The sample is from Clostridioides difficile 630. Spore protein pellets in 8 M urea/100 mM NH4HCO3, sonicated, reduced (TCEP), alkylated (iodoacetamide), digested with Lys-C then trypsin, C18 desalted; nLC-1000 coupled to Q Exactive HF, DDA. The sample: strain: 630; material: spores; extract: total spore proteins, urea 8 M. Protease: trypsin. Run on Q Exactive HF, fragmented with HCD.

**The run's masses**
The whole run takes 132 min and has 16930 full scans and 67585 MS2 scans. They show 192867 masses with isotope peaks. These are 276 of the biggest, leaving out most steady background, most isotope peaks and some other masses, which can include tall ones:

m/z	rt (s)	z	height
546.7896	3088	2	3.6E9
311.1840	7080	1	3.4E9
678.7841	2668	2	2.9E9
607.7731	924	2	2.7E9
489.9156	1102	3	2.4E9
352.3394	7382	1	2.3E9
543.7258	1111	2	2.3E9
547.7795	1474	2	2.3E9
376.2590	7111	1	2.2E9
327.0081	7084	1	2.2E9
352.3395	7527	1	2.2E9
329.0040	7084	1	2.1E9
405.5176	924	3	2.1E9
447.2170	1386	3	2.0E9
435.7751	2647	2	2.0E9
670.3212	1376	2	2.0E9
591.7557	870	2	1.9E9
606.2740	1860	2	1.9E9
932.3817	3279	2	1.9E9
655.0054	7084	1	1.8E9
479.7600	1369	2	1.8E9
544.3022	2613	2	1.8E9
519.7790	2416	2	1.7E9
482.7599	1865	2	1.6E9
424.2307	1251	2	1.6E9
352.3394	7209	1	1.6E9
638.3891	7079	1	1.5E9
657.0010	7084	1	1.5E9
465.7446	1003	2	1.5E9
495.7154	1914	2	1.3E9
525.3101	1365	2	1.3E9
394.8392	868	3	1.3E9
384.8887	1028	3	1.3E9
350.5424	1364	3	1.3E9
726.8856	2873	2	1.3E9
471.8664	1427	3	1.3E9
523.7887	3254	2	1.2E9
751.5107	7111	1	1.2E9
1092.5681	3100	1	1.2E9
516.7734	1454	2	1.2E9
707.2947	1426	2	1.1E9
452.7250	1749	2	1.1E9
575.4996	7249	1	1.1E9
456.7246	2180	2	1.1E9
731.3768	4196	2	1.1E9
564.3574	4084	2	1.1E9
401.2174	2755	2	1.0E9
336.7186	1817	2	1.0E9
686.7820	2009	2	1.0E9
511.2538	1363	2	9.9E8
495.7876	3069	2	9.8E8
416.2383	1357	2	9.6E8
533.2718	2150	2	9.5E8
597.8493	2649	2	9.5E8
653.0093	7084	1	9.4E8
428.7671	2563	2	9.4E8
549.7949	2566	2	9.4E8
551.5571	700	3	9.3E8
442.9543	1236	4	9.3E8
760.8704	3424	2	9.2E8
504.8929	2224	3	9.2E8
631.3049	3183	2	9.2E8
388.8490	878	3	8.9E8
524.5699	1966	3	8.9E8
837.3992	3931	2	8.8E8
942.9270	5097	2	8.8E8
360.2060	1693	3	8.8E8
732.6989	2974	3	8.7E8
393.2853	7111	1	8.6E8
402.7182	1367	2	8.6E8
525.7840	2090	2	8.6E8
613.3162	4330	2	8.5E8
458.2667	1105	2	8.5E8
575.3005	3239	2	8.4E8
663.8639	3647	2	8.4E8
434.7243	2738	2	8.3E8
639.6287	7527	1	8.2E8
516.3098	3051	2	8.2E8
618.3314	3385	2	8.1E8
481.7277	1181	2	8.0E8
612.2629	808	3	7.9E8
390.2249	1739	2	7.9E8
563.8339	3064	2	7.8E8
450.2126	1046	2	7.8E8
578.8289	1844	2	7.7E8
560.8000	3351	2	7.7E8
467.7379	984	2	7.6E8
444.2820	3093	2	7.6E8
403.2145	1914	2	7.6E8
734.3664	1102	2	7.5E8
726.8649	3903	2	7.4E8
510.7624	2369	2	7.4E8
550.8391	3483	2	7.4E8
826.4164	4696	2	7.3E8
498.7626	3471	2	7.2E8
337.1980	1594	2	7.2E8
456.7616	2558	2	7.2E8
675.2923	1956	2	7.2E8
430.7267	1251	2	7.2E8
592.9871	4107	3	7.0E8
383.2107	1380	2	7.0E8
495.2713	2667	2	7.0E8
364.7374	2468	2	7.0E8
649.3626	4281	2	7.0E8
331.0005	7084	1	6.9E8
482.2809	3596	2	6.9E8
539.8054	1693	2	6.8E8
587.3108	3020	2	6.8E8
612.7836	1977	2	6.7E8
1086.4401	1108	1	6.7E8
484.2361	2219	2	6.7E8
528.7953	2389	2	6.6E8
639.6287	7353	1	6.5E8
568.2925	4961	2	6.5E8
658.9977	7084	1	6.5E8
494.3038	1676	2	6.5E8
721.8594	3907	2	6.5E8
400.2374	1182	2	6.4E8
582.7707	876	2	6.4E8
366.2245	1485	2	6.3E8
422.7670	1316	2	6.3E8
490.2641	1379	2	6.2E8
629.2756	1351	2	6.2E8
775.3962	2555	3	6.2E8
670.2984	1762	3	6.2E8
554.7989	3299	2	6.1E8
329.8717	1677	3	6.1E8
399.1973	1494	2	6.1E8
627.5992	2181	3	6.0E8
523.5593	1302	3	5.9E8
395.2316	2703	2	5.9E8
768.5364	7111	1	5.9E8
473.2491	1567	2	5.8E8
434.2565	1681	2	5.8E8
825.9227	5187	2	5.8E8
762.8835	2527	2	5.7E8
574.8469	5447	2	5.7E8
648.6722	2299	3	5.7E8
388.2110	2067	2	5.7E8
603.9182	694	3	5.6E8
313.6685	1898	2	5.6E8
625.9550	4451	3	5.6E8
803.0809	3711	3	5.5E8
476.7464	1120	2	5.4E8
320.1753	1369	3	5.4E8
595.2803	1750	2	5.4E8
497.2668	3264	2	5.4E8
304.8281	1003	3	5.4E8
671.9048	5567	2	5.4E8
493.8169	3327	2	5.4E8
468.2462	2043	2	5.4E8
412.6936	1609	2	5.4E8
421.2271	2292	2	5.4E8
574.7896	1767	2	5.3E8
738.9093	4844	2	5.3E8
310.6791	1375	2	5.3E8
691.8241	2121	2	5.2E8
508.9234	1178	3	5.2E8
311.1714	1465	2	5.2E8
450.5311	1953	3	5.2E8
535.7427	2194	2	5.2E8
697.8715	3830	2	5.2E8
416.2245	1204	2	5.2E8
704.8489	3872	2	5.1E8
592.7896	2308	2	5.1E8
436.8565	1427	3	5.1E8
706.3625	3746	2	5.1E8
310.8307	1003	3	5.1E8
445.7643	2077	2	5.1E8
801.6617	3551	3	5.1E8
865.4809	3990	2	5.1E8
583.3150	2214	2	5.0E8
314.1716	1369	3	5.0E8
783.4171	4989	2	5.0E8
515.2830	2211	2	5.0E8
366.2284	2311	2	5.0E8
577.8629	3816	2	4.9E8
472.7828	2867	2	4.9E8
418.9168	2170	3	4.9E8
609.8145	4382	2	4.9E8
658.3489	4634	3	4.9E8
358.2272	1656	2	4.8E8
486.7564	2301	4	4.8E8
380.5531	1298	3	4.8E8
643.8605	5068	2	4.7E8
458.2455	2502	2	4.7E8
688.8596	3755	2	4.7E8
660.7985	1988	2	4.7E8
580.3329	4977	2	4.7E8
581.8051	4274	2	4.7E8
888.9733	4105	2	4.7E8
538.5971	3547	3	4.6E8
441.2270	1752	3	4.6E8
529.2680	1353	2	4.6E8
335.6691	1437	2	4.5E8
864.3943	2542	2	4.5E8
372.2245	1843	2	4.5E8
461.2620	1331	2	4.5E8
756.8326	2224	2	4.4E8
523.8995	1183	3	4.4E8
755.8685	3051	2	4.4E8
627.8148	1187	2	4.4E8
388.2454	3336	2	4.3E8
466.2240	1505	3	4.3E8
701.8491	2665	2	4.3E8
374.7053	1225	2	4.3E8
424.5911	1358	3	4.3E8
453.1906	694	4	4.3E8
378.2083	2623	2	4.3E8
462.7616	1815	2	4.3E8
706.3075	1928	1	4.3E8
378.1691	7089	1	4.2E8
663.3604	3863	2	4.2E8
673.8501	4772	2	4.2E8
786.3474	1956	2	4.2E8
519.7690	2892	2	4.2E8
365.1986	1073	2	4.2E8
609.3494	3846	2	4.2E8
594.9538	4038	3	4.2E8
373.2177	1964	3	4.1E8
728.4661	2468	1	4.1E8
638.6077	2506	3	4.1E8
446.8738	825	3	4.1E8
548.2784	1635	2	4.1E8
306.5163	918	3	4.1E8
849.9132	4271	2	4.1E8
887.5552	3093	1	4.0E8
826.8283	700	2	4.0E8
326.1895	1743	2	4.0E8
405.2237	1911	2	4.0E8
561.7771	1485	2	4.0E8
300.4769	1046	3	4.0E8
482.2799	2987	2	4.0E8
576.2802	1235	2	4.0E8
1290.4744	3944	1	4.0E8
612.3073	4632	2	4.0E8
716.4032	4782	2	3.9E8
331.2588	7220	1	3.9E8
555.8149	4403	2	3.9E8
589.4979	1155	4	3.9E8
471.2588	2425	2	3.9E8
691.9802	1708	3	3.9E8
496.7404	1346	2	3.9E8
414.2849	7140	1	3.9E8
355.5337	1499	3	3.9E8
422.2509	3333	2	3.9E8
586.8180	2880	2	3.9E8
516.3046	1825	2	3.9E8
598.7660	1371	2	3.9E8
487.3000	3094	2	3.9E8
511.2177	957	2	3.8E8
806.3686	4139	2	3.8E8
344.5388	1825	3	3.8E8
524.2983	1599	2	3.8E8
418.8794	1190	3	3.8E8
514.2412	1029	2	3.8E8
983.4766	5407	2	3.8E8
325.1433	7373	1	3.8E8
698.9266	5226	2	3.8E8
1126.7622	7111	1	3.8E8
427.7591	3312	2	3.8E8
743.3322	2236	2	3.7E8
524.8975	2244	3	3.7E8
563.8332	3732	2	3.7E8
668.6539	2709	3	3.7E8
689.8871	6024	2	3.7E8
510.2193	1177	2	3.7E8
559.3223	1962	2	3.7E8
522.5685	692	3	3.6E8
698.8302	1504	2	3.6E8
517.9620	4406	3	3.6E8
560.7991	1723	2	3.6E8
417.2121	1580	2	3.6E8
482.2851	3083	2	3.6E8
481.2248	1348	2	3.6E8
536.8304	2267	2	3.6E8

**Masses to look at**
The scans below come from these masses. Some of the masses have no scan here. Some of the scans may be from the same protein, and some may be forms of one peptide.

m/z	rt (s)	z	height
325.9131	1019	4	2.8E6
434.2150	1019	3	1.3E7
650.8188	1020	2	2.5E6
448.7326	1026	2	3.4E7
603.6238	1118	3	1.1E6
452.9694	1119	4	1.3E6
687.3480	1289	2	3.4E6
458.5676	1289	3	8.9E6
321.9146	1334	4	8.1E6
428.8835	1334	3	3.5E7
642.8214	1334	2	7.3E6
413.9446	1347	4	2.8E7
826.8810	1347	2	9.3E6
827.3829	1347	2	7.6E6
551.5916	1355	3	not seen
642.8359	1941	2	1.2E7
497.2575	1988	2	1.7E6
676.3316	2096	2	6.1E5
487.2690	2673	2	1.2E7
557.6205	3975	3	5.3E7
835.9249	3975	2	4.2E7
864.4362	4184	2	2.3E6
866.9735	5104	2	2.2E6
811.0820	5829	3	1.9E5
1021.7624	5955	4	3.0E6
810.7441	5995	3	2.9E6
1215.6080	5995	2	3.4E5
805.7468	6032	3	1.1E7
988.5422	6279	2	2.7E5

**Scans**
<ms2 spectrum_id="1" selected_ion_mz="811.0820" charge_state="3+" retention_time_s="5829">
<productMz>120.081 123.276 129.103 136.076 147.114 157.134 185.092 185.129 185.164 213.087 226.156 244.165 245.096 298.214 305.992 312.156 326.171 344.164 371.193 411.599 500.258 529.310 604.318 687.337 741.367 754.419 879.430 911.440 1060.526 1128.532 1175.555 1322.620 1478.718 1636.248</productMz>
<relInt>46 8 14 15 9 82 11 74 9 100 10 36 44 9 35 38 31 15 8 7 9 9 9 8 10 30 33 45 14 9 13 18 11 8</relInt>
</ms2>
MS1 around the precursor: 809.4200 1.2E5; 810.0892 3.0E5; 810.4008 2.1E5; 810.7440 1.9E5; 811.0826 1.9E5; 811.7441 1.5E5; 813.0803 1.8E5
Marked peaks: 147.114 y1; 244.165 y2; 604.318 y5; 741.367 y6; 371.193 y6^2; 1060.526 y9; 1175.555 y10; 1322.620 y11; 1478.718 y13; 911.440 y16^2; 185.129 b2; 298.214 b3; 129.103 y1-H2O; 226.156 y2-H2O; 157.134 a2; 185.092 internal-PD-CO; 213.087 internal-PD; 245.096 internal-PM[Oxidation]; 312.156 internal-PDV; 326.171 internal-LPD; 344.164 internal-VPM[Oxidation]; 500.258 internal-PM[Oxidation]VGV; 120.081 imm(F)
Rank 1: AILPDVPM[Oxidation]VGVFDTAFHQTMPK with an M+1 precursor (prob. 99%)

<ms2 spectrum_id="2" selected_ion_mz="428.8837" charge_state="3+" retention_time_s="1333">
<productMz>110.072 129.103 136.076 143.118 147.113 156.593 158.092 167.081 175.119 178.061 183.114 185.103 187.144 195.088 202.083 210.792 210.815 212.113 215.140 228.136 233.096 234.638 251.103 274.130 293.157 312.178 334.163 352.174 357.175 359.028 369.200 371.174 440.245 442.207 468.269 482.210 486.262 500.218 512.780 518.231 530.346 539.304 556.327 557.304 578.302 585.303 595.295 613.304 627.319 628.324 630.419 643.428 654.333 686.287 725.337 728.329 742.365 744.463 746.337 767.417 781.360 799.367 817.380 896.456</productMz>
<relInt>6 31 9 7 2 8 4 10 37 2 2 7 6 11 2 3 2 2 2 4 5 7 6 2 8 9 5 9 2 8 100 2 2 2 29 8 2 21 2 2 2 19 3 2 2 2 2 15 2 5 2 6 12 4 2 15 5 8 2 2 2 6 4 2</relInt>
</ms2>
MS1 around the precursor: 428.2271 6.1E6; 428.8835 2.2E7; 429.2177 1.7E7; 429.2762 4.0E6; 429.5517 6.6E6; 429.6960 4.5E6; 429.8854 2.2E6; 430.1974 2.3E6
Marked peaks: 175.119 y1; 312.178 y2; 156.593 y2^2; 369.200 y3; 185.103 y3^2; 468.269 y4; 234.638 y4^2; 539.304 y5; 654.333 y6; 767.417 y7; 896.456 y8; 512.780 y9^2; 578.302 y10^2; 518.231 b4; 746.337 b6; 817.380 b7; 158.092 y1-NH3; 352.174 y3-NH3; 371.174 b3-H2O; 500.218 b4-H2O; 251.103 b4-NH3^2; 613.304 b5-H2O; 728.329 b6-H2O; 799.367 b7-H2O; 233.096 a2; 195.088 internal-GH; 228.136 internal-AVG; 110.072 imm(H)
Rank 1: EMKEIDAVGHR (prob. 99%)

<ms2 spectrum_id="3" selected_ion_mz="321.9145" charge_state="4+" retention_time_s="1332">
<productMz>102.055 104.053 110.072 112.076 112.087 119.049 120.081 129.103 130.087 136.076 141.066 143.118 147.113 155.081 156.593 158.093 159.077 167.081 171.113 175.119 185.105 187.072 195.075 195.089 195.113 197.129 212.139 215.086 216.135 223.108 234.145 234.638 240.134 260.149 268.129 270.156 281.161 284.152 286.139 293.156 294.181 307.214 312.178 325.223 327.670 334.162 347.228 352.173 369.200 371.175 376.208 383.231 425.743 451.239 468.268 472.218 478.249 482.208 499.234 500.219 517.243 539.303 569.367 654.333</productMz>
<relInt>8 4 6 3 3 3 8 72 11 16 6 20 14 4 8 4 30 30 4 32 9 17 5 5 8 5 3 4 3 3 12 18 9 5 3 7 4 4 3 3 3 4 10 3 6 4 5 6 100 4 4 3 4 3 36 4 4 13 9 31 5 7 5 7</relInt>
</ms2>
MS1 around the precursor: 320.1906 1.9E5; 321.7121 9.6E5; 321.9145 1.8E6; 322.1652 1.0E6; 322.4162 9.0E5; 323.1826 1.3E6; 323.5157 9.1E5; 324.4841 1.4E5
Same neutral mass as scan 2, at another charge and at about the same time. Recurring here: scan 2's y2, y2^2, y3, y3^2, y4, y4^2, y5 and y6.
Marked peaks: 175.119 y1; 312.178 y2; 156.593 y2^2; 369.200 y3; 185.105 y3^2; 468.268 y4; 234.638 y4^2; 539.303 y5; 270.156 y5^2; 654.333 y6; 327.670 y6^2; 158.093 y1-NH3; 352.173 y3-NH3; 451.239 y4-NH3; 371.175 b3-H2O; 500.219 b4-H2O; 102.055 a1; 143.118 internal-AV-CO; 159.077 internal-DA-CO; 171.113 internal-AV; 187.072 internal-DA; 195.089 internal-GH; 286.139 internal-DAV; 104.053 imm(M); 110.072 imm(H); 112.087 imm(R-NH3)
Rank 1: EMKEIDAVGHR (prob. 99%)

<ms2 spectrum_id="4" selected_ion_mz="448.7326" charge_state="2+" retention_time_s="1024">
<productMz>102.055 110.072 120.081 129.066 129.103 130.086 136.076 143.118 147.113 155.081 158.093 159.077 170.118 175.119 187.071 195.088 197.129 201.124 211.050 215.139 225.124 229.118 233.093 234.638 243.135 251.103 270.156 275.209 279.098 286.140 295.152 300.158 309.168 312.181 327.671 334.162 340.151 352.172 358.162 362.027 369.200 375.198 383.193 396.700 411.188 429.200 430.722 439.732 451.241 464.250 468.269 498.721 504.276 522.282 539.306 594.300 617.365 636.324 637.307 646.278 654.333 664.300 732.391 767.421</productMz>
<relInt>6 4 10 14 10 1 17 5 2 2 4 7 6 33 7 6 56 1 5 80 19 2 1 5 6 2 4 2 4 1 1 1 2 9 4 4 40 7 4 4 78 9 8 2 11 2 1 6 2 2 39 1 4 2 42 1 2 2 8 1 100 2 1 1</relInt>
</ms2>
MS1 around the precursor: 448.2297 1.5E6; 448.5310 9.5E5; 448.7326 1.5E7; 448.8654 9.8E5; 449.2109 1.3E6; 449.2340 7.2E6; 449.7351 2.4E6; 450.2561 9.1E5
Relative to scan 3, this peptide measures about 388.18 Da lighter. Recurring here: scan 3's y2, y3, y4, y4^2, y5, y5^2, y6 and y6^2.
Marked peaks: 175.119 y1; 312.181 y2; 369.200 y3; 468.269 y4; 234.638 y4^2; 539.306 y5; 270.156 y5^2; 654.333 y6; 327.671 y6^2; 767.421 y7; 243.135 b2; 358.162 b3; 429.200 b4; 158.093 y1-NH3; 295.152 y2-NH3; 352.172 y3-NH3; 451.241 y4-NH3; 522.282 y5-NH3; 636.324 y6-H2O; 637.307 y6-NH3; 225.124 b2-H2O; 340.151 b3-H2O; 411.188 b4-H2O; 102.055 a1; 215.139 a2; 439.732 p-H2O^2; 159.077 internal-DA-CO; 187.071 internal-DA; 195.088 internal-GH; 201.124 internal-ID-CO; 229.118 internal-ID; 286.140 internal-DAV; 300.158 internal-IDA; 110.072 imm(H)
Rank 1: EIDAVGHR (prob. 99%)

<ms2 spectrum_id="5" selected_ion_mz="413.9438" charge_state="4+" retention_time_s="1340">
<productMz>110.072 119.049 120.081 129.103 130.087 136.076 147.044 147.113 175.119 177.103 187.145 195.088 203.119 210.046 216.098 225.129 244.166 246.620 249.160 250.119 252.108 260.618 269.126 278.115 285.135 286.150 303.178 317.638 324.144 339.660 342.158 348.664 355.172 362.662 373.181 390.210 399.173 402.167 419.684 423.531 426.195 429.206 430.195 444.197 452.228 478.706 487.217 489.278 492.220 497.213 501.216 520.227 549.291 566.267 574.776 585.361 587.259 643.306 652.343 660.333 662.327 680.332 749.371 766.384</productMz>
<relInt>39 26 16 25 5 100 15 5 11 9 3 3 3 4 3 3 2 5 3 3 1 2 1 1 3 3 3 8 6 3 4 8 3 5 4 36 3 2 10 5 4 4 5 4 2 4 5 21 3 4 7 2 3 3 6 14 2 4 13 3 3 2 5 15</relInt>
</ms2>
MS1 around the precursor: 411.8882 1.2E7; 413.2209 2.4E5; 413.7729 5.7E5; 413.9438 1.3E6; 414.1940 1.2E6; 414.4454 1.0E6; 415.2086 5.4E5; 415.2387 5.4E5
Marked peaks: 175.119 y1; 303.178 y2; 390.210 y3; 489.278 y4; 652.343 y5; 766.384 y6; 452.228 y7^2; 574.776 y10^2; 643.306 y11^2; 429.206 y11^3; 444.197 b8^2; 501.216 b9^2; 286.150 y2-NH3; 373.181 y3-NH3; 566.267 y10-NH3^2; 195.088 internal-HG; 216.098 internal-SQ; 250.119 internal-NY-CO; 252.108 internal-HN; 278.115 internal-NY; 285.135 internal-FH; 342.158 internal-GFH; 110.072 imm(H); 120.081 imm(F); 136.076 imm(Y)
Rank 1: YGFHGTSHNYVSQR (prob. 99%)

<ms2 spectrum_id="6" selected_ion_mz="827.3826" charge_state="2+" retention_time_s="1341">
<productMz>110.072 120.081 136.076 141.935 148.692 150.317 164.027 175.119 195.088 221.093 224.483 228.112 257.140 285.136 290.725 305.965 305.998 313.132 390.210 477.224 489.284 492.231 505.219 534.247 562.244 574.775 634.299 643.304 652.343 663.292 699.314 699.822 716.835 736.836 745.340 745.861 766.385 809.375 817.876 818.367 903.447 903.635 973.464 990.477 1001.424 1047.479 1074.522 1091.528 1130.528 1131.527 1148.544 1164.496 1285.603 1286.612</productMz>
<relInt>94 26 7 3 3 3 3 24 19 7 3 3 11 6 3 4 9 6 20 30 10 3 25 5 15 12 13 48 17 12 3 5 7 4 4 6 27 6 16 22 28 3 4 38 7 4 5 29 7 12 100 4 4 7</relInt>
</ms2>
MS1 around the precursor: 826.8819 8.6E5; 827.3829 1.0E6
Marked peaks: 175.119 y1; 390.210 y3; 489.284 y4; 652.343 y5; 766.385 y6; 903.447 y7; 990.477 y8; 1091.528 y9; 1148.544 y10; 574.775 y10^2; 1285.603 y11; 643.304 y11^2; 716.835 y12^2; 745.340 y13^2; 221.093 b2; 505.219 b4; 562.244 b5; 663.292 b6; 1001.424 b9; 1164.496 b10; 973.464 y8-NH3; 1130.528 y10-H2O; 1131.527 y10-NH3; 634.299 y11-H2O^2; 736.836 y13-NH3^2; 477.224 a4; 534.247 a5; 817.876 p-H2O^2; 818.367 p-NH3^2; 195.088 internal-HG; 257.140 internal-FH-CO; 285.136 internal-FH; 110.072 imm(H); 120.081 imm(F); 136.076 imm(Y); 1286.612 y11 M+1
Rank 1: YGFHGTSHNYVSQR with an M+1 precursor (prob. 99%)

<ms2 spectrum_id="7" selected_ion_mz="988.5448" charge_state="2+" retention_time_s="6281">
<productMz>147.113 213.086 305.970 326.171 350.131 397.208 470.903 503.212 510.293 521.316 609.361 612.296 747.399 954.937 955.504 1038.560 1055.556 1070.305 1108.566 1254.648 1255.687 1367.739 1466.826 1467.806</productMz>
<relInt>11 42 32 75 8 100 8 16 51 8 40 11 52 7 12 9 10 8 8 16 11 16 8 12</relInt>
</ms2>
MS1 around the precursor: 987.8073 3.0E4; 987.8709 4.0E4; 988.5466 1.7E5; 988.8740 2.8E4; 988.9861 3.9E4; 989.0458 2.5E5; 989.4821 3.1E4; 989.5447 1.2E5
Marked peaks: 147.113 y1; 521.316 y5; 747.399 y7; 955.504 y9; 1254.648 y12; 1367.739 y13; 213.086 b2; 326.171 b3; 397.208 b4; 510.293 b5; 609.361 b6; 1108.566 y11-NH3
Rank 1: [Delta:H(2)C(2)]-DAIALVLEAVAHPEFGAVK (prob. 90%)

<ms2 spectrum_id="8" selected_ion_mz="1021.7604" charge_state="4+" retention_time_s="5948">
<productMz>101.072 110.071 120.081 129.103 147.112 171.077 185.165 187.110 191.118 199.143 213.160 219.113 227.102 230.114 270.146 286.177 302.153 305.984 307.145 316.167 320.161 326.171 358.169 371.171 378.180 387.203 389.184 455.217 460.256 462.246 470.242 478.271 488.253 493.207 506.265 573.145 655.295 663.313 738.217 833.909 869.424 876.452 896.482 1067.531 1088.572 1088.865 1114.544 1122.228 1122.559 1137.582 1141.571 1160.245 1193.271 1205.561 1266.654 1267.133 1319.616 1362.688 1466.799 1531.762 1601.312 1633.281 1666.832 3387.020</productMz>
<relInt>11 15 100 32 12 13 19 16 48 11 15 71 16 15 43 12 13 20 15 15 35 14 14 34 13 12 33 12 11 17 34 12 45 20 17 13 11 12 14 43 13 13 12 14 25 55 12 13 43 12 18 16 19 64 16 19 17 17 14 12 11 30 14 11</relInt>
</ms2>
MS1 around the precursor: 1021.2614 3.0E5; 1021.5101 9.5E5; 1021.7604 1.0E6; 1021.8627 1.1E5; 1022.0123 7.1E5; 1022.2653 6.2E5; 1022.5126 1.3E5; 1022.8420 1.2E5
Marked peaks: 147.112 y1; 307.145 y2; 378.180 y3; 493.207 y4; 663.313 y6; 1205.561 y11; 1319.616 y12; 1666.832 y15; 833.909 y15^2; 869.424 y16^2; 1122.228 y30^3; 219.113 b2; 320.161 b3; 506.265 b5; 129.103 y1-H2O; 1141.571 y11-CH4SO; 302.153 b3-H2O; 389.184 b4-H2O; 488.253 b5-H2O; 191.118 a2; 185.165 internal-VI-CO; 187.110 internal-SV; 199.143 internal-VV; 213.160 internal-VI; 227.102 internal-PE; 286.177 internal-SVV; 326.171 internal-PEV; 455.217 internal-PEVE; 462.246 internal-PLHN; 655.295 internal-PEVEEA; 110.071 imm(H); 120.081 imm(F); 1122.559 y30^3 M+1
Rank 1: FATSVVITPEVEEALKEC[Carbamidomethyl]IDLAPLHNPANIM[Oxidation]GIDAC[Carbamidomethyl]K with an M+2 precursor (prob. 90%)

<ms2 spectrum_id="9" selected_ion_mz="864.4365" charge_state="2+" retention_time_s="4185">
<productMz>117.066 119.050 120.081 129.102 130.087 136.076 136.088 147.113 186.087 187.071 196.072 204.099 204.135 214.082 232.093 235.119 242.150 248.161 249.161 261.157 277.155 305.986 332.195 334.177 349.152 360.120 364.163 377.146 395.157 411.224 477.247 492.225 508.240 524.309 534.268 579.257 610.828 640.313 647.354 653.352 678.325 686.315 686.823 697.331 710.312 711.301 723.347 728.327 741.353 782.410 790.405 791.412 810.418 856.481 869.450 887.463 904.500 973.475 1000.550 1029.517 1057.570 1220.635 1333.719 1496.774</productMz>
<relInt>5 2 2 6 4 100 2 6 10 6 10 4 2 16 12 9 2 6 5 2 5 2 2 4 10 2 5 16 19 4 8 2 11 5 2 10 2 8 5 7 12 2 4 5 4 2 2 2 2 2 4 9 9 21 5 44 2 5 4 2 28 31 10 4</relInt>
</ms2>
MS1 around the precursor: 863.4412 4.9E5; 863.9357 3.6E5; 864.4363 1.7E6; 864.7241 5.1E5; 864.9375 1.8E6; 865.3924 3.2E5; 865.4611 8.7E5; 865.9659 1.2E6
Marked peaks: 147.113 y1; 248.161 y2; 411.224 y3; 524.309 y4; 653.352 y5; 790.405 y6; 887.463 y7; 1000.550 y8; 1057.570 y9; 1220.635 y10; 1333.719 y11; 1496.774 y12; 232.093 b2; 395.157 b3; 508.240 b4; 728.327 b6; 129.102 y1-H2O; 130.087 y1-NH3; 869.450 y7-H2O; 214.082 b2-H2O; 377.146 b3-H2O; 710.312 b6-H2O; 117.066 a1; 204.099 a2; 235.119 internal-PH; 249.161 internal-YL-CO; 277.155 internal-YL; 334.177 internal-LYG; 364.163 internal-PHE; 477.247 internal-LPHE; 640.313 internal-PHELY; 741.353 internal-PHELYT; 136.076 imm(Y)
Rank 1: [Carbamidomethyl]-SSYLYGLPHELYTK (prob. 70%); or none of these (prob. 30%)

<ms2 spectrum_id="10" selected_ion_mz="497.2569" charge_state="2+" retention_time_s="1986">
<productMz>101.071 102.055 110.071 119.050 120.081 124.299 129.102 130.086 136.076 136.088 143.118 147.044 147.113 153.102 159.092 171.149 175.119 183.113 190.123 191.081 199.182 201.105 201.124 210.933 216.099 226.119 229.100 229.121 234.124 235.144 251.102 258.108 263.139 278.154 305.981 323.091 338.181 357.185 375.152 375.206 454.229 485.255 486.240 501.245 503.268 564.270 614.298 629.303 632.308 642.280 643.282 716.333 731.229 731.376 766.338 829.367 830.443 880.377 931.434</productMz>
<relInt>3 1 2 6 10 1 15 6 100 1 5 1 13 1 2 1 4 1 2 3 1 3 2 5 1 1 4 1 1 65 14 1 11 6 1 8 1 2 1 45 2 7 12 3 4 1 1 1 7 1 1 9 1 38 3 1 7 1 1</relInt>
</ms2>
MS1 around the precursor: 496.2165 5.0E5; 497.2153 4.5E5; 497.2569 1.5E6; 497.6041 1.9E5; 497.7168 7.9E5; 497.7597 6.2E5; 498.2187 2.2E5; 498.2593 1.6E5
Marked peaks: 147.113 y1; 278.154 y2; 375.206 y3; 503.268 y4; 632.308 y5; 731.376 y6; 830.443 y7; 263.139 b2; 129.102 y1-H2O; 130.086 y1-NH3; 485.255 y4-H2O; 486.240 y4-NH3; 614.298 y5-H2O; 357.185 y6-H2O^2; 235.144 a2; 201.105 internal-PM-CO; 226.119 internal-QP; 229.100 internal-PM; 258.108 internal-EQ; 454.229 internal-VEQP; 101.071 imm(Q); 102.055 imm(E); 136.076 imm(Y)
Rank 1: YVVEQPMK (prob. 99%)

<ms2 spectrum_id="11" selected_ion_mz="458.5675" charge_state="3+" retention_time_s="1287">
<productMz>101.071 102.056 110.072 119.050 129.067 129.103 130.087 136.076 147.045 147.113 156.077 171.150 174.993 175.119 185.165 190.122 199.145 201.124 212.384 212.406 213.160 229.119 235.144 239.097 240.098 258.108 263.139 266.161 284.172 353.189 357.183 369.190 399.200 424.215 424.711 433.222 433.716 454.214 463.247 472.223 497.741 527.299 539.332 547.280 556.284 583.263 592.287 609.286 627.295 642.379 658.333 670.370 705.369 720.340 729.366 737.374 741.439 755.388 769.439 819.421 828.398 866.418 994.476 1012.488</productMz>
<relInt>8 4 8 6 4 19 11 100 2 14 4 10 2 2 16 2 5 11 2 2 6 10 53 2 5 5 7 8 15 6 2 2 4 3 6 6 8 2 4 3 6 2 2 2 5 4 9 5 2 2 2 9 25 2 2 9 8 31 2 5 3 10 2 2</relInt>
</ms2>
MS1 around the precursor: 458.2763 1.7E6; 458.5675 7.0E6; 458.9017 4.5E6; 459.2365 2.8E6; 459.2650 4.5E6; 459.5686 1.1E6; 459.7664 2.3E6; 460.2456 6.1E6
Relative to scan 10, this peptide measures about 380.18 Da heavier. The peaks in common include that scan's b2 and y1. Shifted by that mass: that scan's y2 to 658.333 (y5 here), y3 to 755.388 (y6 here), y5 to 1012.488 (y8 here).
Marked peaks: 147.113 y1; 284.172 y2; 399.200 y3; 527.299 y4; 658.333 y5; 755.388 y6; 1012.488 y8; 556.284 y9^2; 263.139 b2; 129.103 y1-H2O; 130.087 y1-NH3; 266.161 y2-H2O; 737.374 y6-H2O; 369.190 y6-H2O^2; 866.418 y7-NH3; 433.222 y7-H2O^2; 433.716 y7-NH3^2; 994.476 y8-H2O; 497.741 y8-H2O^2; 547.280 y9-H2O^2; 235.144 a2; 171.150 internal-VV-CO; 199.145 internal-VV; 201.124 internal-VE-CO; 229.119 internal-VE; 240.098 internal-EQ-H2O; 258.108 internal-EQ; 472.223 internal-PMKD; 609.286 internal-PMKDH; 101.071 imm(Q); 102.056 imm(E); 110.072 imm(H); 136.076 imm(Y)
Rank 1: YVVEQPMKDHK (prob. 99%)

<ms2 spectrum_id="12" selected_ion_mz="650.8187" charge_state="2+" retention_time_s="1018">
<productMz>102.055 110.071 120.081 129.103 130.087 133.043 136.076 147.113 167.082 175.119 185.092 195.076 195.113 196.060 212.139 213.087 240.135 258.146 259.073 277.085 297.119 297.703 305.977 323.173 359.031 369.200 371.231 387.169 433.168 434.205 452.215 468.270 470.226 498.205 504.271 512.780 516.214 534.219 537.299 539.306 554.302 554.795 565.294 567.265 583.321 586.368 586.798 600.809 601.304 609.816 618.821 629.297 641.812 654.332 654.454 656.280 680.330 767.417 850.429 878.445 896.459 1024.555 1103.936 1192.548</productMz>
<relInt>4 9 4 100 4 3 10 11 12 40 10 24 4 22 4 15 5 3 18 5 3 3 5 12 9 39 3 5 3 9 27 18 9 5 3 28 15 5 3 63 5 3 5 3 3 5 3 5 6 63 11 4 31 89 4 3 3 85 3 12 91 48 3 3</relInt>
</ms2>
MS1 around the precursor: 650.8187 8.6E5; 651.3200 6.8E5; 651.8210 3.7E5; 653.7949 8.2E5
Against scan 2, this peptide measures about 15.99 Da heavier. Shared peaks include that scan's y1, y3, y4, y5, y6, y7, y8 and y9^2. Moved by the same mass: that scan's b4 to 534.219.
Marked peaks: 175.119 y1; 369.200 y3; 468.270 y4; 539.306 y5; 654.332 y6; 767.417 y7; 896.459 y8; 1024.555 y9; 512.780 y9^2; 277.085 b2; 534.219 b4; 878.445 y8-H2O; 504.271 y9-NH3^2; 213.087 b2-CH4SO; 259.073 b2-H2O; 387.169 b3-H2O; 470.226 b4-CH4SO; 516.214 b4-H2O; 629.297 b5-H2O; 102.055 a1; 618.821 p-CH4SO^2; 641.812 p-H2O^2; 240.135 internal-KE-H2O; 258.146 internal-KE; 371.231 internal-KEI; 110.071 imm(H)
Rank 1: EM[Oxidation]KEIDAVGHR (prob. 99%)

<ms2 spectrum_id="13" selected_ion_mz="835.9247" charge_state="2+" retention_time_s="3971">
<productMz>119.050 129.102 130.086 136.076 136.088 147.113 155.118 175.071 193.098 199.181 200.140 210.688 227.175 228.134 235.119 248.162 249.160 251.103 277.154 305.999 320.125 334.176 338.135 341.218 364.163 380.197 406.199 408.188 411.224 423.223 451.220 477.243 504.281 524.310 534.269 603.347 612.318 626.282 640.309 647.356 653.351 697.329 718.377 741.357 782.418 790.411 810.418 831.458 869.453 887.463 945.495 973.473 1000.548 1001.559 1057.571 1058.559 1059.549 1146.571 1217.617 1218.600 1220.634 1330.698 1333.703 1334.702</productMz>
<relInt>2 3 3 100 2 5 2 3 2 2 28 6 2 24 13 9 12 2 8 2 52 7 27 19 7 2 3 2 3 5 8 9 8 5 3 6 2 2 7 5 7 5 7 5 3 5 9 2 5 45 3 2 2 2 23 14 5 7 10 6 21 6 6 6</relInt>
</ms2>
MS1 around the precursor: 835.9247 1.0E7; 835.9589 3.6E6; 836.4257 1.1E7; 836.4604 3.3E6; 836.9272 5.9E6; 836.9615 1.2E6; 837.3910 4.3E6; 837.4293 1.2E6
Marked peaks: 147.113 y1; 248.162 y2; 411.224 y3; 524.310 y4; 653.351 y5; 790.411 y6; 887.463 y7; 1000.548 y8; 1057.571 y9; 1220.634 y10; 175.071 b2; 338.135 b3; 451.220 b4; 129.102 y1-H2O; 130.086 y1-NH3; 869.453 y7-H2O; 320.125 b3-H2O; 423.223 a4; 235.119 internal-PH; 249.160 internal-YL-CO; 251.103 internal-SY; 277.154 internal-YL; 334.176 internal-LYG; 364.163 internal-PHE; 380.197 internal-HEL; 406.199 internal-ELY; 477.243 internal-LPHE; 640.309 internal-PHELY; 741.357 internal-PHELYT; 136.076 imm(Y)
Rank 1: SSYLYGLPHELYTK (prob. 99%)
Likely also present: NIILASNNLDVGSNVK (2+), giving 228.134 b2; 341.218 b3; 504.281 y5; 603.347 y6; 718.377 y7; 831.458 y8; 945.495 y9; 1059.549 y10; 1146.571 y11; 1217.617 y12; 1330.698 y13

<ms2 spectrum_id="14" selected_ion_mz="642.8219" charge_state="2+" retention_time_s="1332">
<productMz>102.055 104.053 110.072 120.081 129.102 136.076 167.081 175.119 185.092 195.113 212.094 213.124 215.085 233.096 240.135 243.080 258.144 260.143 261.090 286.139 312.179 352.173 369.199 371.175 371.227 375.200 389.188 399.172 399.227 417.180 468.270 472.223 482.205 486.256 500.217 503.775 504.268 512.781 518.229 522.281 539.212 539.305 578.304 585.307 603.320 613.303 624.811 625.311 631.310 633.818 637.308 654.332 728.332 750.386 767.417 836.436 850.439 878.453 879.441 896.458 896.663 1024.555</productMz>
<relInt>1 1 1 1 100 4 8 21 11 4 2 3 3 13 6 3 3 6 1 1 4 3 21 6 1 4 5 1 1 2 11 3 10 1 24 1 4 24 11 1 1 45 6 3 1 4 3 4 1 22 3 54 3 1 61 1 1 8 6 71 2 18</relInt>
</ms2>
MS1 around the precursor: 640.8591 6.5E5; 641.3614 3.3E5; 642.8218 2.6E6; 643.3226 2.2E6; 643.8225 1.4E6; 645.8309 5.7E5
The same neutral mass as scan 2, at another charge and at about the same time. Recurring here: scan 2's y3, y4, y5, y6, y7, y8, y9^2 and y10^2.
Marked peaks: 175.119 y1; 312.179 y2; 369.199 y3; 468.270 y4; 539.305 y5; 654.332 y6; 767.417 y7; 896.458 y8; 1024.555 y9; 512.781 y9^2; 578.304 y10^2; 261.090 b2; 389.188 b3; 518.229 b4; 631.310 b5; 352.173 y3-NH3; 522.281 y5-NH3; 637.308 y6-NH3; 750.386 y7-NH3; 878.453 y8-H2O; 879.441 y8-NH3; 503.775 y9-H2O^2; 504.268 y9-NH3^2; 243.080 b2-H2O; 371.175 b3-H2O; 500.217 b4-H2O; 613.303 b5-H2O; 728.332 b6-H2O; 102.055 a1; 233.096 a2; 603.320 a5; 633.818 p-H2O^2; 240.135 internal-KE-H2O; 258.144 internal-KE; 260.143 internal-MK; 286.139 internal-DAV; 371.227 internal-KEI; 399.227 internal-IDAV; 486.256 internal-KEID; 104.053 imm(M); 110.072 imm(H)
Rank 1: EMKEIDAVGHR (prob. 99%)

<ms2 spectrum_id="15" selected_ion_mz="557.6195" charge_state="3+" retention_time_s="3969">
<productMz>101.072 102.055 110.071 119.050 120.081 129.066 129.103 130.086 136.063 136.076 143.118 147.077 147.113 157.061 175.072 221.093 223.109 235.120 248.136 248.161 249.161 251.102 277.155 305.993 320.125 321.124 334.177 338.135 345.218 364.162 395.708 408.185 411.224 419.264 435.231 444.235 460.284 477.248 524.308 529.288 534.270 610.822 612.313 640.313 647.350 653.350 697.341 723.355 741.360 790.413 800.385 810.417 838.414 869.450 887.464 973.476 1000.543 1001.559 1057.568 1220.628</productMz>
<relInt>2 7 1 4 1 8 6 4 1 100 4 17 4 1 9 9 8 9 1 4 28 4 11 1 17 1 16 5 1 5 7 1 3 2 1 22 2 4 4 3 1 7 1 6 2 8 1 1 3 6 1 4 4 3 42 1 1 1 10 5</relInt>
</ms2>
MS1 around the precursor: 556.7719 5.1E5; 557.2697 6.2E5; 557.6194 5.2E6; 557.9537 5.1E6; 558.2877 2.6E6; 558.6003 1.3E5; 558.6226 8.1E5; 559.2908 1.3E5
The same neutral mass as scan 13, at another charge and at about the same time. Shared peaks include scan 13's y3, y4, y5, y6, y7, y8, y9 and y10.
Marked peaks: 147.113 y1; 248.161 y2; 411.224 y3; 524.308 y4; 653.350 y5; 790.413 y6; 395.708 y6^2; 887.464 y7; 444.235 y7^2; 1000.543 y8; 1057.568 y9; 529.288 y9^2; 1220.628 y10; 610.822 y10^2; 175.072 b2; 338.135 b3; 129.103 y1-H2O; 130.086 y1-NH3; 869.450 y7-H2O; 435.231 y7-H2O^2; 157.061 b2-H2O; 320.125 b3-H2O; 147.077 a2; 221.093 internal-YG; 223.109 internal-SY-CO; 235.120 internal-PH; 249.161 internal-YL-CO; 251.102 internal-SY; 277.155 internal-YL; 334.177 internal-LYG; 364.162 internal-PHE; 477.248 internal-LPHE; 640.313 internal-PHELY; 741.360 internal-PHELYT; 102.055 imm(E); 110.071 imm(H); 136.076 imm(Y)
Rank 1: SSYLYGLPHELYTK (prob. 99%)

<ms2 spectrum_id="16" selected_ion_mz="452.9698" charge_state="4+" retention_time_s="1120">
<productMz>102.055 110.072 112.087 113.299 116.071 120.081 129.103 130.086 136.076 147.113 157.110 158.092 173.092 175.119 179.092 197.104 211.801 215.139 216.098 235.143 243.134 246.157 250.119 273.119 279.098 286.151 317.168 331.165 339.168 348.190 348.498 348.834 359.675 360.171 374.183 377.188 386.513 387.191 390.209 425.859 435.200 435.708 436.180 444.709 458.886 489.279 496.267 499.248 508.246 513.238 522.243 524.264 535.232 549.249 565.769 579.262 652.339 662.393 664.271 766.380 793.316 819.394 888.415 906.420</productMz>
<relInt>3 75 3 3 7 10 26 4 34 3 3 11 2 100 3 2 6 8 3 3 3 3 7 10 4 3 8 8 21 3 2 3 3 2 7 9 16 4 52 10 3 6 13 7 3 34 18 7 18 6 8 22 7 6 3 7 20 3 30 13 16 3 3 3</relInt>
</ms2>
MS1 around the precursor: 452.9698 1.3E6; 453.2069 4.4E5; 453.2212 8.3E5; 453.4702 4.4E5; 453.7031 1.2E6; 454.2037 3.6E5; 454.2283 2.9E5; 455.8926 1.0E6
Against scan 5, this peptide measures about 156.10 Da heavier. Recurring here: that scan's y1, y3, y4, y5 and y6. Moved by the same mass, divided by the ion's charge: that scan's b8^2 to 522.243 (b9^2 here), b9^2 to 579.262 (b10^2 here).
Marked peaks: 175.119 y1; 390.209 y3; 489.279 y4; 652.339 y5; 766.380 y6; 377.188 b3; 524.264 b4; 331.165 b5^2; 359.675 b6^2; 819.394 b7; 906.420 b8; 522.243 b9^2; 348.498 b9^3; 579.262 b10^2; 386.513 b10^3; 157.110 y1-H2O; 158.092 y1-NH3; 286.151 y2-NH3; 565.769 y10-H2O^2; 360.171 b3-NH3; 888.415 b8-H2O; 444.709 b8-H2O^2; 513.238 b9-H2O^2; 496.267 a4; 216.098 internal-SQ; 110.072 imm(H); 112.087 imm(R-NH3); 120.081 imm(F); 136.076 imm(Y); 348.834 b9^3 M+1
Rank 1: RYGFHGTSHNYVSQR (prob. 99%)

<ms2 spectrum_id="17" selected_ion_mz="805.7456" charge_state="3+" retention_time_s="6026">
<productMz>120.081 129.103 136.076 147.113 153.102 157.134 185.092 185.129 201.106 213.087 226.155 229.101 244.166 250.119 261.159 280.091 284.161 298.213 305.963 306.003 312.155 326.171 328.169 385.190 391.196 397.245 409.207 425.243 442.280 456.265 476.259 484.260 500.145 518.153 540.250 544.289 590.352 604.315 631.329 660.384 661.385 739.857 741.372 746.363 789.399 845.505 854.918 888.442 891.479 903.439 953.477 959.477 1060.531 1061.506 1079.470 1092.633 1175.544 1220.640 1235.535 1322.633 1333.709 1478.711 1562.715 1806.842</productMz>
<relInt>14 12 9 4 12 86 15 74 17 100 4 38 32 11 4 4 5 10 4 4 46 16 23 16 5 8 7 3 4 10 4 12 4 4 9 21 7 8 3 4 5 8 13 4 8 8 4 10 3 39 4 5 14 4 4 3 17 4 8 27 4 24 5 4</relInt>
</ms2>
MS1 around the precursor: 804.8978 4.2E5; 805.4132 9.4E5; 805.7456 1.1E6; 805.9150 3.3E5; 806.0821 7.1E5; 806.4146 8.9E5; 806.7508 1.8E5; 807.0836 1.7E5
Marked peaks: 147.113 y1; 244.166 y2; 476.259 y4; 604.315 y5; 741.372 y6; 888.442 y7; 959.477 y8; 1060.531 y9; 1175.544 y10; 1322.633 y11; 1478.711 y13; 739.857 y13^2; 789.399 y14^2; 854.918 y15^2; 903.439 y16^2; 185.129 b2; 298.213 b3; 129.103 y1-H2O; 226.155 y2-H2O; 157.134 a2; 185.092 internal-PD-CO; 201.106 internal-PM-CO; 213.087 internal-PD; 229.101 internal-PM; 312.155 internal-PDV; 326.171 internal-LPD; 328.169 internal-VPM; 385.190 internal-PMVG; 409.207 internal-PDVP; 425.243 internal-LPDV; 484.260 internal-PMVGV; 540.250 internal-PDVPM; 631.329 internal-PMVGVF; 120.081 imm(F)
Rank 1: AILPDVPMVGVFDTAFHQTMPK with an M+1 precursor (prob. 99%)

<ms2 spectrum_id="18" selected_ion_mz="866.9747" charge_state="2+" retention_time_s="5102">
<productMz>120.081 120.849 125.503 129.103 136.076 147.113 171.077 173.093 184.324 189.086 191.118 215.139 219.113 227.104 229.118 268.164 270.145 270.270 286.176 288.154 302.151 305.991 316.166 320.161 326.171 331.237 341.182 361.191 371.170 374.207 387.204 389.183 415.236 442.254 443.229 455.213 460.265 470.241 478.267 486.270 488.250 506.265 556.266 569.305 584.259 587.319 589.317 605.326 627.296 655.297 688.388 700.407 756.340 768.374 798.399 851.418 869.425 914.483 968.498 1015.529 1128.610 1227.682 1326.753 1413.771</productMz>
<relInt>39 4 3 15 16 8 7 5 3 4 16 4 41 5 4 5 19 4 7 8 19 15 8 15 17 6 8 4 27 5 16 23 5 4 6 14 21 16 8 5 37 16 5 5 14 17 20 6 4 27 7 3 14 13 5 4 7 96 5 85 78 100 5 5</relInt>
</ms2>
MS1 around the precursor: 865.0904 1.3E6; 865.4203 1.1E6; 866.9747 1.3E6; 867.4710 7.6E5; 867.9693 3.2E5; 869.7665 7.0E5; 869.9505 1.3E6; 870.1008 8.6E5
Marked peaks: 147.113 y1; 331.237 y3; 589.317 y5; 688.388 y6; 914.483 y8; 1015.529 y9; 1128.610 y10; 1227.682 y11; 1326.753 y12; 1413.771 y13; 219.113 b2; 320.161 b3; 506.265 b5; 605.326 b6; 129.103 y1-H2O; 302.151 b3-H2O; 389.183 b4-H2O; 488.250 b5-H2O; 587.319 b6-H2O; 700.407 b7-H2O; 191.118 a2; 478.267 a5; 171.077 internal-TS-H2O; 173.093 internal-AT; 189.086 internal-TS; 215.139 internal-IT; 227.104 internal-PE; 229.118 internal-EV; 268.164 internal-SVV-H2O; 270.145 internal-TSV-H2O; 286.176 internal-SVV; 288.154 internal-TSV; 326.171 internal-PEV; 455.213 internal-PEVE; 584.259 internal-PEVEE; 655.297 internal-PEVEEA; 120.081 imm(F)
Rank 1: FATSVVITPEVEEALK (prob. 99%)

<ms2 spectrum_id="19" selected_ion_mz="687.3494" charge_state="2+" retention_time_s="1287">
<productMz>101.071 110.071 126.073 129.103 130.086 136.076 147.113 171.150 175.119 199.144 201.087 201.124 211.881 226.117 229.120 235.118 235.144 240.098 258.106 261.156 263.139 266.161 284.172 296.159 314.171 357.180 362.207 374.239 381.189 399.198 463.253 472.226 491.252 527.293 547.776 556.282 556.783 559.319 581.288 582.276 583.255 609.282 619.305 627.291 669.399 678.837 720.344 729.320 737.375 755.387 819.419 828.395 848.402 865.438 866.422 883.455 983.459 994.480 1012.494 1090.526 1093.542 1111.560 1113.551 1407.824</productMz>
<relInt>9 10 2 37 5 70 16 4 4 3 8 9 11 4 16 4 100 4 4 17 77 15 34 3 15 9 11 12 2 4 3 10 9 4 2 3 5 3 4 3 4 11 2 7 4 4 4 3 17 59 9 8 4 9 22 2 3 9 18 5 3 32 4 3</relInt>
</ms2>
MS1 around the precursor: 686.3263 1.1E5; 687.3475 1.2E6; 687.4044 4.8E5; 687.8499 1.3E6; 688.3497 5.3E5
Same neutral mass as scan 11, at another charge and at about the same time. The peaks in common include scan 11's b2, y1, y2, y3, y4, y6, y8 and y9^2.
Marked peaks: 147.113 y1; 284.172 y2; 399.198 y3; 527.293 y4; 755.387 y6; 883.455 y7; 1012.494 y8; 1111.560 y9; 556.282 y9^2; 263.139 b2; 362.207 b3; 491.252 b4; 619.305 b5; 1090.526 b9; 129.103 y1-H2O; 130.086 y1-NH3; 266.161 y2-H2O; 381.189 y3-H2O; 737.375 y6-H2O; 865.438 y7-H2O; 866.422 y7-NH3; 994.480 y8-H2O; 1093.542 y9-H2O; 547.776 y9-NH3^2; 235.144 a2; 463.253 a4; 678.837 p-NH3^2; 171.150 internal-VV-CO; 199.144 internal-VV; 201.124 internal-VE-CO; 226.117 internal-QP; 229.120 internal-VE; 240.098 internal-EQ-H2O; 258.106 internal-EQ; 357.180 internal-VEQ; 472.226 internal-PMKD; 609.282 internal-PMKDH; 101.071 imm(Q); 110.071 imm(H); 136.076 imm(Y)
Rank 1: YVVEQPMKDHK (prob. 99%)

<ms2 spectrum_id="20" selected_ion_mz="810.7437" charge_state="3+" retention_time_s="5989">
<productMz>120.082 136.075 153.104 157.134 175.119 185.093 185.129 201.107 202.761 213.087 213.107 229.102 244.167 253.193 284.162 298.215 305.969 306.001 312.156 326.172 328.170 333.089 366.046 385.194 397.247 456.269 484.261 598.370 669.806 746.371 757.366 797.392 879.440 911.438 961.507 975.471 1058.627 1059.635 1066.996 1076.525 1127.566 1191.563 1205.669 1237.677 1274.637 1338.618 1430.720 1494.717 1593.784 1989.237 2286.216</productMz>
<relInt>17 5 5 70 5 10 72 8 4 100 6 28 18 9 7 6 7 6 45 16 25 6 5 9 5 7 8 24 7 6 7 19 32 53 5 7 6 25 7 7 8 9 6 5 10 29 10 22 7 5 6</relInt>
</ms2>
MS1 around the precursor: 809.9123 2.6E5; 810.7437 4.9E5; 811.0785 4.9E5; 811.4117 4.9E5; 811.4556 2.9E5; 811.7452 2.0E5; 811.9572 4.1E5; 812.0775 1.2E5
Marked peaks: 244.167 y2; 757.366 y6; 975.471 y8; 1076.525 y9; 1191.563 y10; 1338.618 y11; 669.806 y11^2; 1494.717 y13; 1593.784 y14; 797.392 y14^2; 911.438 y16^2; 1066.996 y19^2; 185.129 b2; 298.215 b3; 879.440 y16-CH4SO^2; 157.134 a2; 185.093 internal-PD-CO; 201.107 internal-PM-CO; 213.087 internal-PD; 229.102 internal-PM; 312.156 internal-PDV; 326.172 internal-LPD; 328.170 internal-VPM; 385.194 internal-PMVG; 484.261 internal-PMVGV; 120.082 imm(F)
Rank 1: AILPDVPMVGVFDTAFHQTM[Oxidation]PK (prob. 99%)

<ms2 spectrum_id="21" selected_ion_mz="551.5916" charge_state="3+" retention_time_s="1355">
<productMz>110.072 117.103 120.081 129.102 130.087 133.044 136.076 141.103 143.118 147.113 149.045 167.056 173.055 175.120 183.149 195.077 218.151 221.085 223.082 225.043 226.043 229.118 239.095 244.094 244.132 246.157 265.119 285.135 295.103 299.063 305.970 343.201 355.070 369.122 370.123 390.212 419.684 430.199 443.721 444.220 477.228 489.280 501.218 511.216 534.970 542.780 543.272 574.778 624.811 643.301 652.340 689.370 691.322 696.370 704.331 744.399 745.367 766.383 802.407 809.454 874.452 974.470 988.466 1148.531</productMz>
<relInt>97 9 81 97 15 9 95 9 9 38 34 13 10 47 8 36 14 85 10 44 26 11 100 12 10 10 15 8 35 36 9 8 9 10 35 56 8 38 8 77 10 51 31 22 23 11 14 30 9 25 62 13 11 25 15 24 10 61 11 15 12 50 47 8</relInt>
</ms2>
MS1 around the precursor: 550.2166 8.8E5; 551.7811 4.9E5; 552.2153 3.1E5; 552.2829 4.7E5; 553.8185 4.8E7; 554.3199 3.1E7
The same neutral mass as scan 5, in a different charge state and at about the same time. Recurring here: scan 5's b9^2, y1, y3, y4, y5, y6, y10^2 and y11^2.
Marked peaks: 175.120 y1; 390.212 y3; 489.280 y4; 652.340 y5; 766.383 y6; 1148.531 y10; 574.778 y10^2; 643.301 y11^2; 501.218 b9^2; 110.072 imm(H); 120.081 imm(F); 136.076 imm(Y)
Rank 1: YGFHGTSHNYVSQR (prob. 99%)

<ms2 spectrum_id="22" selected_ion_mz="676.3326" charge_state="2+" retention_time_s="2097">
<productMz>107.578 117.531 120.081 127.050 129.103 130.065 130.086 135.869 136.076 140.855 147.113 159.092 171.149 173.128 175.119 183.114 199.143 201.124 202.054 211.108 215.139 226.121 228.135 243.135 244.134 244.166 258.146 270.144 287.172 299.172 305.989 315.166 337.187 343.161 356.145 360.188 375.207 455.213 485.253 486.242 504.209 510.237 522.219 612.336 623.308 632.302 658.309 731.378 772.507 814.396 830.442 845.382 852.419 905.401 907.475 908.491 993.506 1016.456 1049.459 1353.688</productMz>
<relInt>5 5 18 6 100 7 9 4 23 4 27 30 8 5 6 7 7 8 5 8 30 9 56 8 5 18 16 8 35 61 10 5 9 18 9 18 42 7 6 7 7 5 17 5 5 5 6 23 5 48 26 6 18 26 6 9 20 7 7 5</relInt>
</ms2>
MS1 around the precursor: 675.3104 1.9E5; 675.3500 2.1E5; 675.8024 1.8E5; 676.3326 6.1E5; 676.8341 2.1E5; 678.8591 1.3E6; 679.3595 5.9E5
Compared with scan 10, this peptide measures about 358.15 Da heavier. The peaks in common include scan 10's y1, y3, y5, y6 and y7.
Marked peaks: 147.113 y1; 375.207 y3; 632.302 y5; 731.378 y6; 830.442 y7; 993.506 y8; 522.219 b4; 129.103 y1-H2O; 130.086 y1-NH3; 485.253 y4-H2O; 486.242 y4-NH3; 504.209 b4-H2O; 136.076 imm(Y)
Rank 1: DDKYVVEQPMK (prob. 99%)

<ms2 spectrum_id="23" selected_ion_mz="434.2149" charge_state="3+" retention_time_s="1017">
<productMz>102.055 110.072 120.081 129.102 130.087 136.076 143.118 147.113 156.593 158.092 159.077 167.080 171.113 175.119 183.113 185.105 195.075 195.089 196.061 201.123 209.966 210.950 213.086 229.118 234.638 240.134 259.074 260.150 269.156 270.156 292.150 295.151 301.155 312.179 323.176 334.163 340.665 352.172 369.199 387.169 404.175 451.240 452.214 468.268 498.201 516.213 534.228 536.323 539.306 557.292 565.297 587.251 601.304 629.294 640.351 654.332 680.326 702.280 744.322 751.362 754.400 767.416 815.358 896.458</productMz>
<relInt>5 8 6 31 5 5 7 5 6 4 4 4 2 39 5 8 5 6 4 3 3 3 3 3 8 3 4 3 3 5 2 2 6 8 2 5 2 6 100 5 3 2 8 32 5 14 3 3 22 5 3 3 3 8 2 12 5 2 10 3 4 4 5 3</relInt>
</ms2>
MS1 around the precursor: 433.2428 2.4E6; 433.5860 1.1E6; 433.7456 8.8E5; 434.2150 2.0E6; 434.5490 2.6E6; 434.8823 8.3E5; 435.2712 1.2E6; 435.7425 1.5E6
The same neutral mass as scan 12, in a different charge state and at about the same time. Recurring here: scan 12's b4, y1, y3, y4, y5, y6, y7 and y8.
Marked peaks: 175.119 y1; 312.179 y2; 156.593 y2^2; 369.199 y3; 185.105 y3^2; 468.268 y4; 234.638 y4^2; 539.306 y5; 270.156 y5^2; 654.332 y6; 767.416 y7; 896.458 y8; 534.228 b4; 158.092 y1-NH3; 295.151 y2-NH3; 352.172 y3-NH3; 451.240 y4-NH3; 213.086 b2-CH4SO; 259.074 b2-H2O; 387.169 b3-H2O; 516.213 b4-H2O; 629.294 b5-H2O; 744.322 b6-H2O; 815.358 b7-H2O; 102.055 a1; 143.118 internal-AV-CO; 171.113 internal-AV; 195.089 internal-GH; 201.123 internal-ID-CO; 229.118 internal-ID; 110.072 imm(H)
Rank 1: EM[Oxidation]KEIDAVGHR (prob. 99%)

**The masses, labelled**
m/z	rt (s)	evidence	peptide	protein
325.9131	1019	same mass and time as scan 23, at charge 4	EM[Oxidation]KEIDAVGHR	ackA
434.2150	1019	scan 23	EM[Oxidation]KEIDAVGHR	ackA
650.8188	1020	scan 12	EM[Oxidation]KEIDAVGHR	ackA
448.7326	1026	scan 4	EIDAVGHR	ackA
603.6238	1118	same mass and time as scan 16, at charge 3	RYGFHGTSHNYVSQR	ackA
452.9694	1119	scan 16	RYGFHGTSHNYVSQR	ackA
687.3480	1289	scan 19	YVVEQPMKDHK	ackA
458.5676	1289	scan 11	YVVEQPMKDHK	ackA
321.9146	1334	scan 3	EMKEIDAVGHR	ackA
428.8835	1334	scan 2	EMKEIDAVGHR	ackA
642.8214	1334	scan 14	EMKEIDAVGHR	ackA
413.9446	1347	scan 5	YGFHGTSHNYVSQR	ackA
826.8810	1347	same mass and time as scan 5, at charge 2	YGFHGTSHNYVSQR	ackA
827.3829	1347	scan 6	YGFHGTSHNYVSQR with an M+1 precursor	ackA
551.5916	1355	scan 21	YGFHGTSHNYVSQR	ackA
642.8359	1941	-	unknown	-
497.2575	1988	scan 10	YVVEQPMK	ackA
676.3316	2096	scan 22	DDKYVVEQPMK	ackA
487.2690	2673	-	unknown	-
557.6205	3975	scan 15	SSYLYGLPHELYTK	ackA
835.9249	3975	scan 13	SSYLYGLPHELYTK	ackA
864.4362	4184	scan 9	[Carbamidomethyl]-SSYLYGLPHELYTK (uncertain)	ackA, if the peptide is right
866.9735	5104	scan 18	FATSVVITPEVEEALK	ackA
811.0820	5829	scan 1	AILPDVPM[Oxidation]VGVFDTAFHQTMPK with an M+1 precursor	ackA
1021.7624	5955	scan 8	FATSVVITPEVEEALKEC[Carbamidomethyl]IDLAPLHNPANIM[Oxidation]GIDAC[Carbamidomethyl]K with an M+2 precursor	ackA
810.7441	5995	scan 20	AILPDVPMVGVFDTAFHQTM[Oxidation]PK	ackA
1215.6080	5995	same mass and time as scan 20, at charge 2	AILPDVPMVGVFDTAFHQTM[Oxidation]PK	ackA
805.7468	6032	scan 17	AILPDVPMVGVFDTAFHQTMPK with an M+1 precursor	ackA
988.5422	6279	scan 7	[Delta:H(2)C(2)]-DAIALVLEAVAHPEFGAVK	ackA

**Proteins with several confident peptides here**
- Scans 1, 2, 3, 4, 5, 6, 7, 8, 10, 11, 12, 13, 14, 15, 16, 17, 18, 19, 20, 21, 22 and 23: 12 peptides of Acetate kinase (ackA, Q18B36). These scans cover residues 49-92, 100-172 and 177-191 of its 398 residues. Scan 9 may belong here too.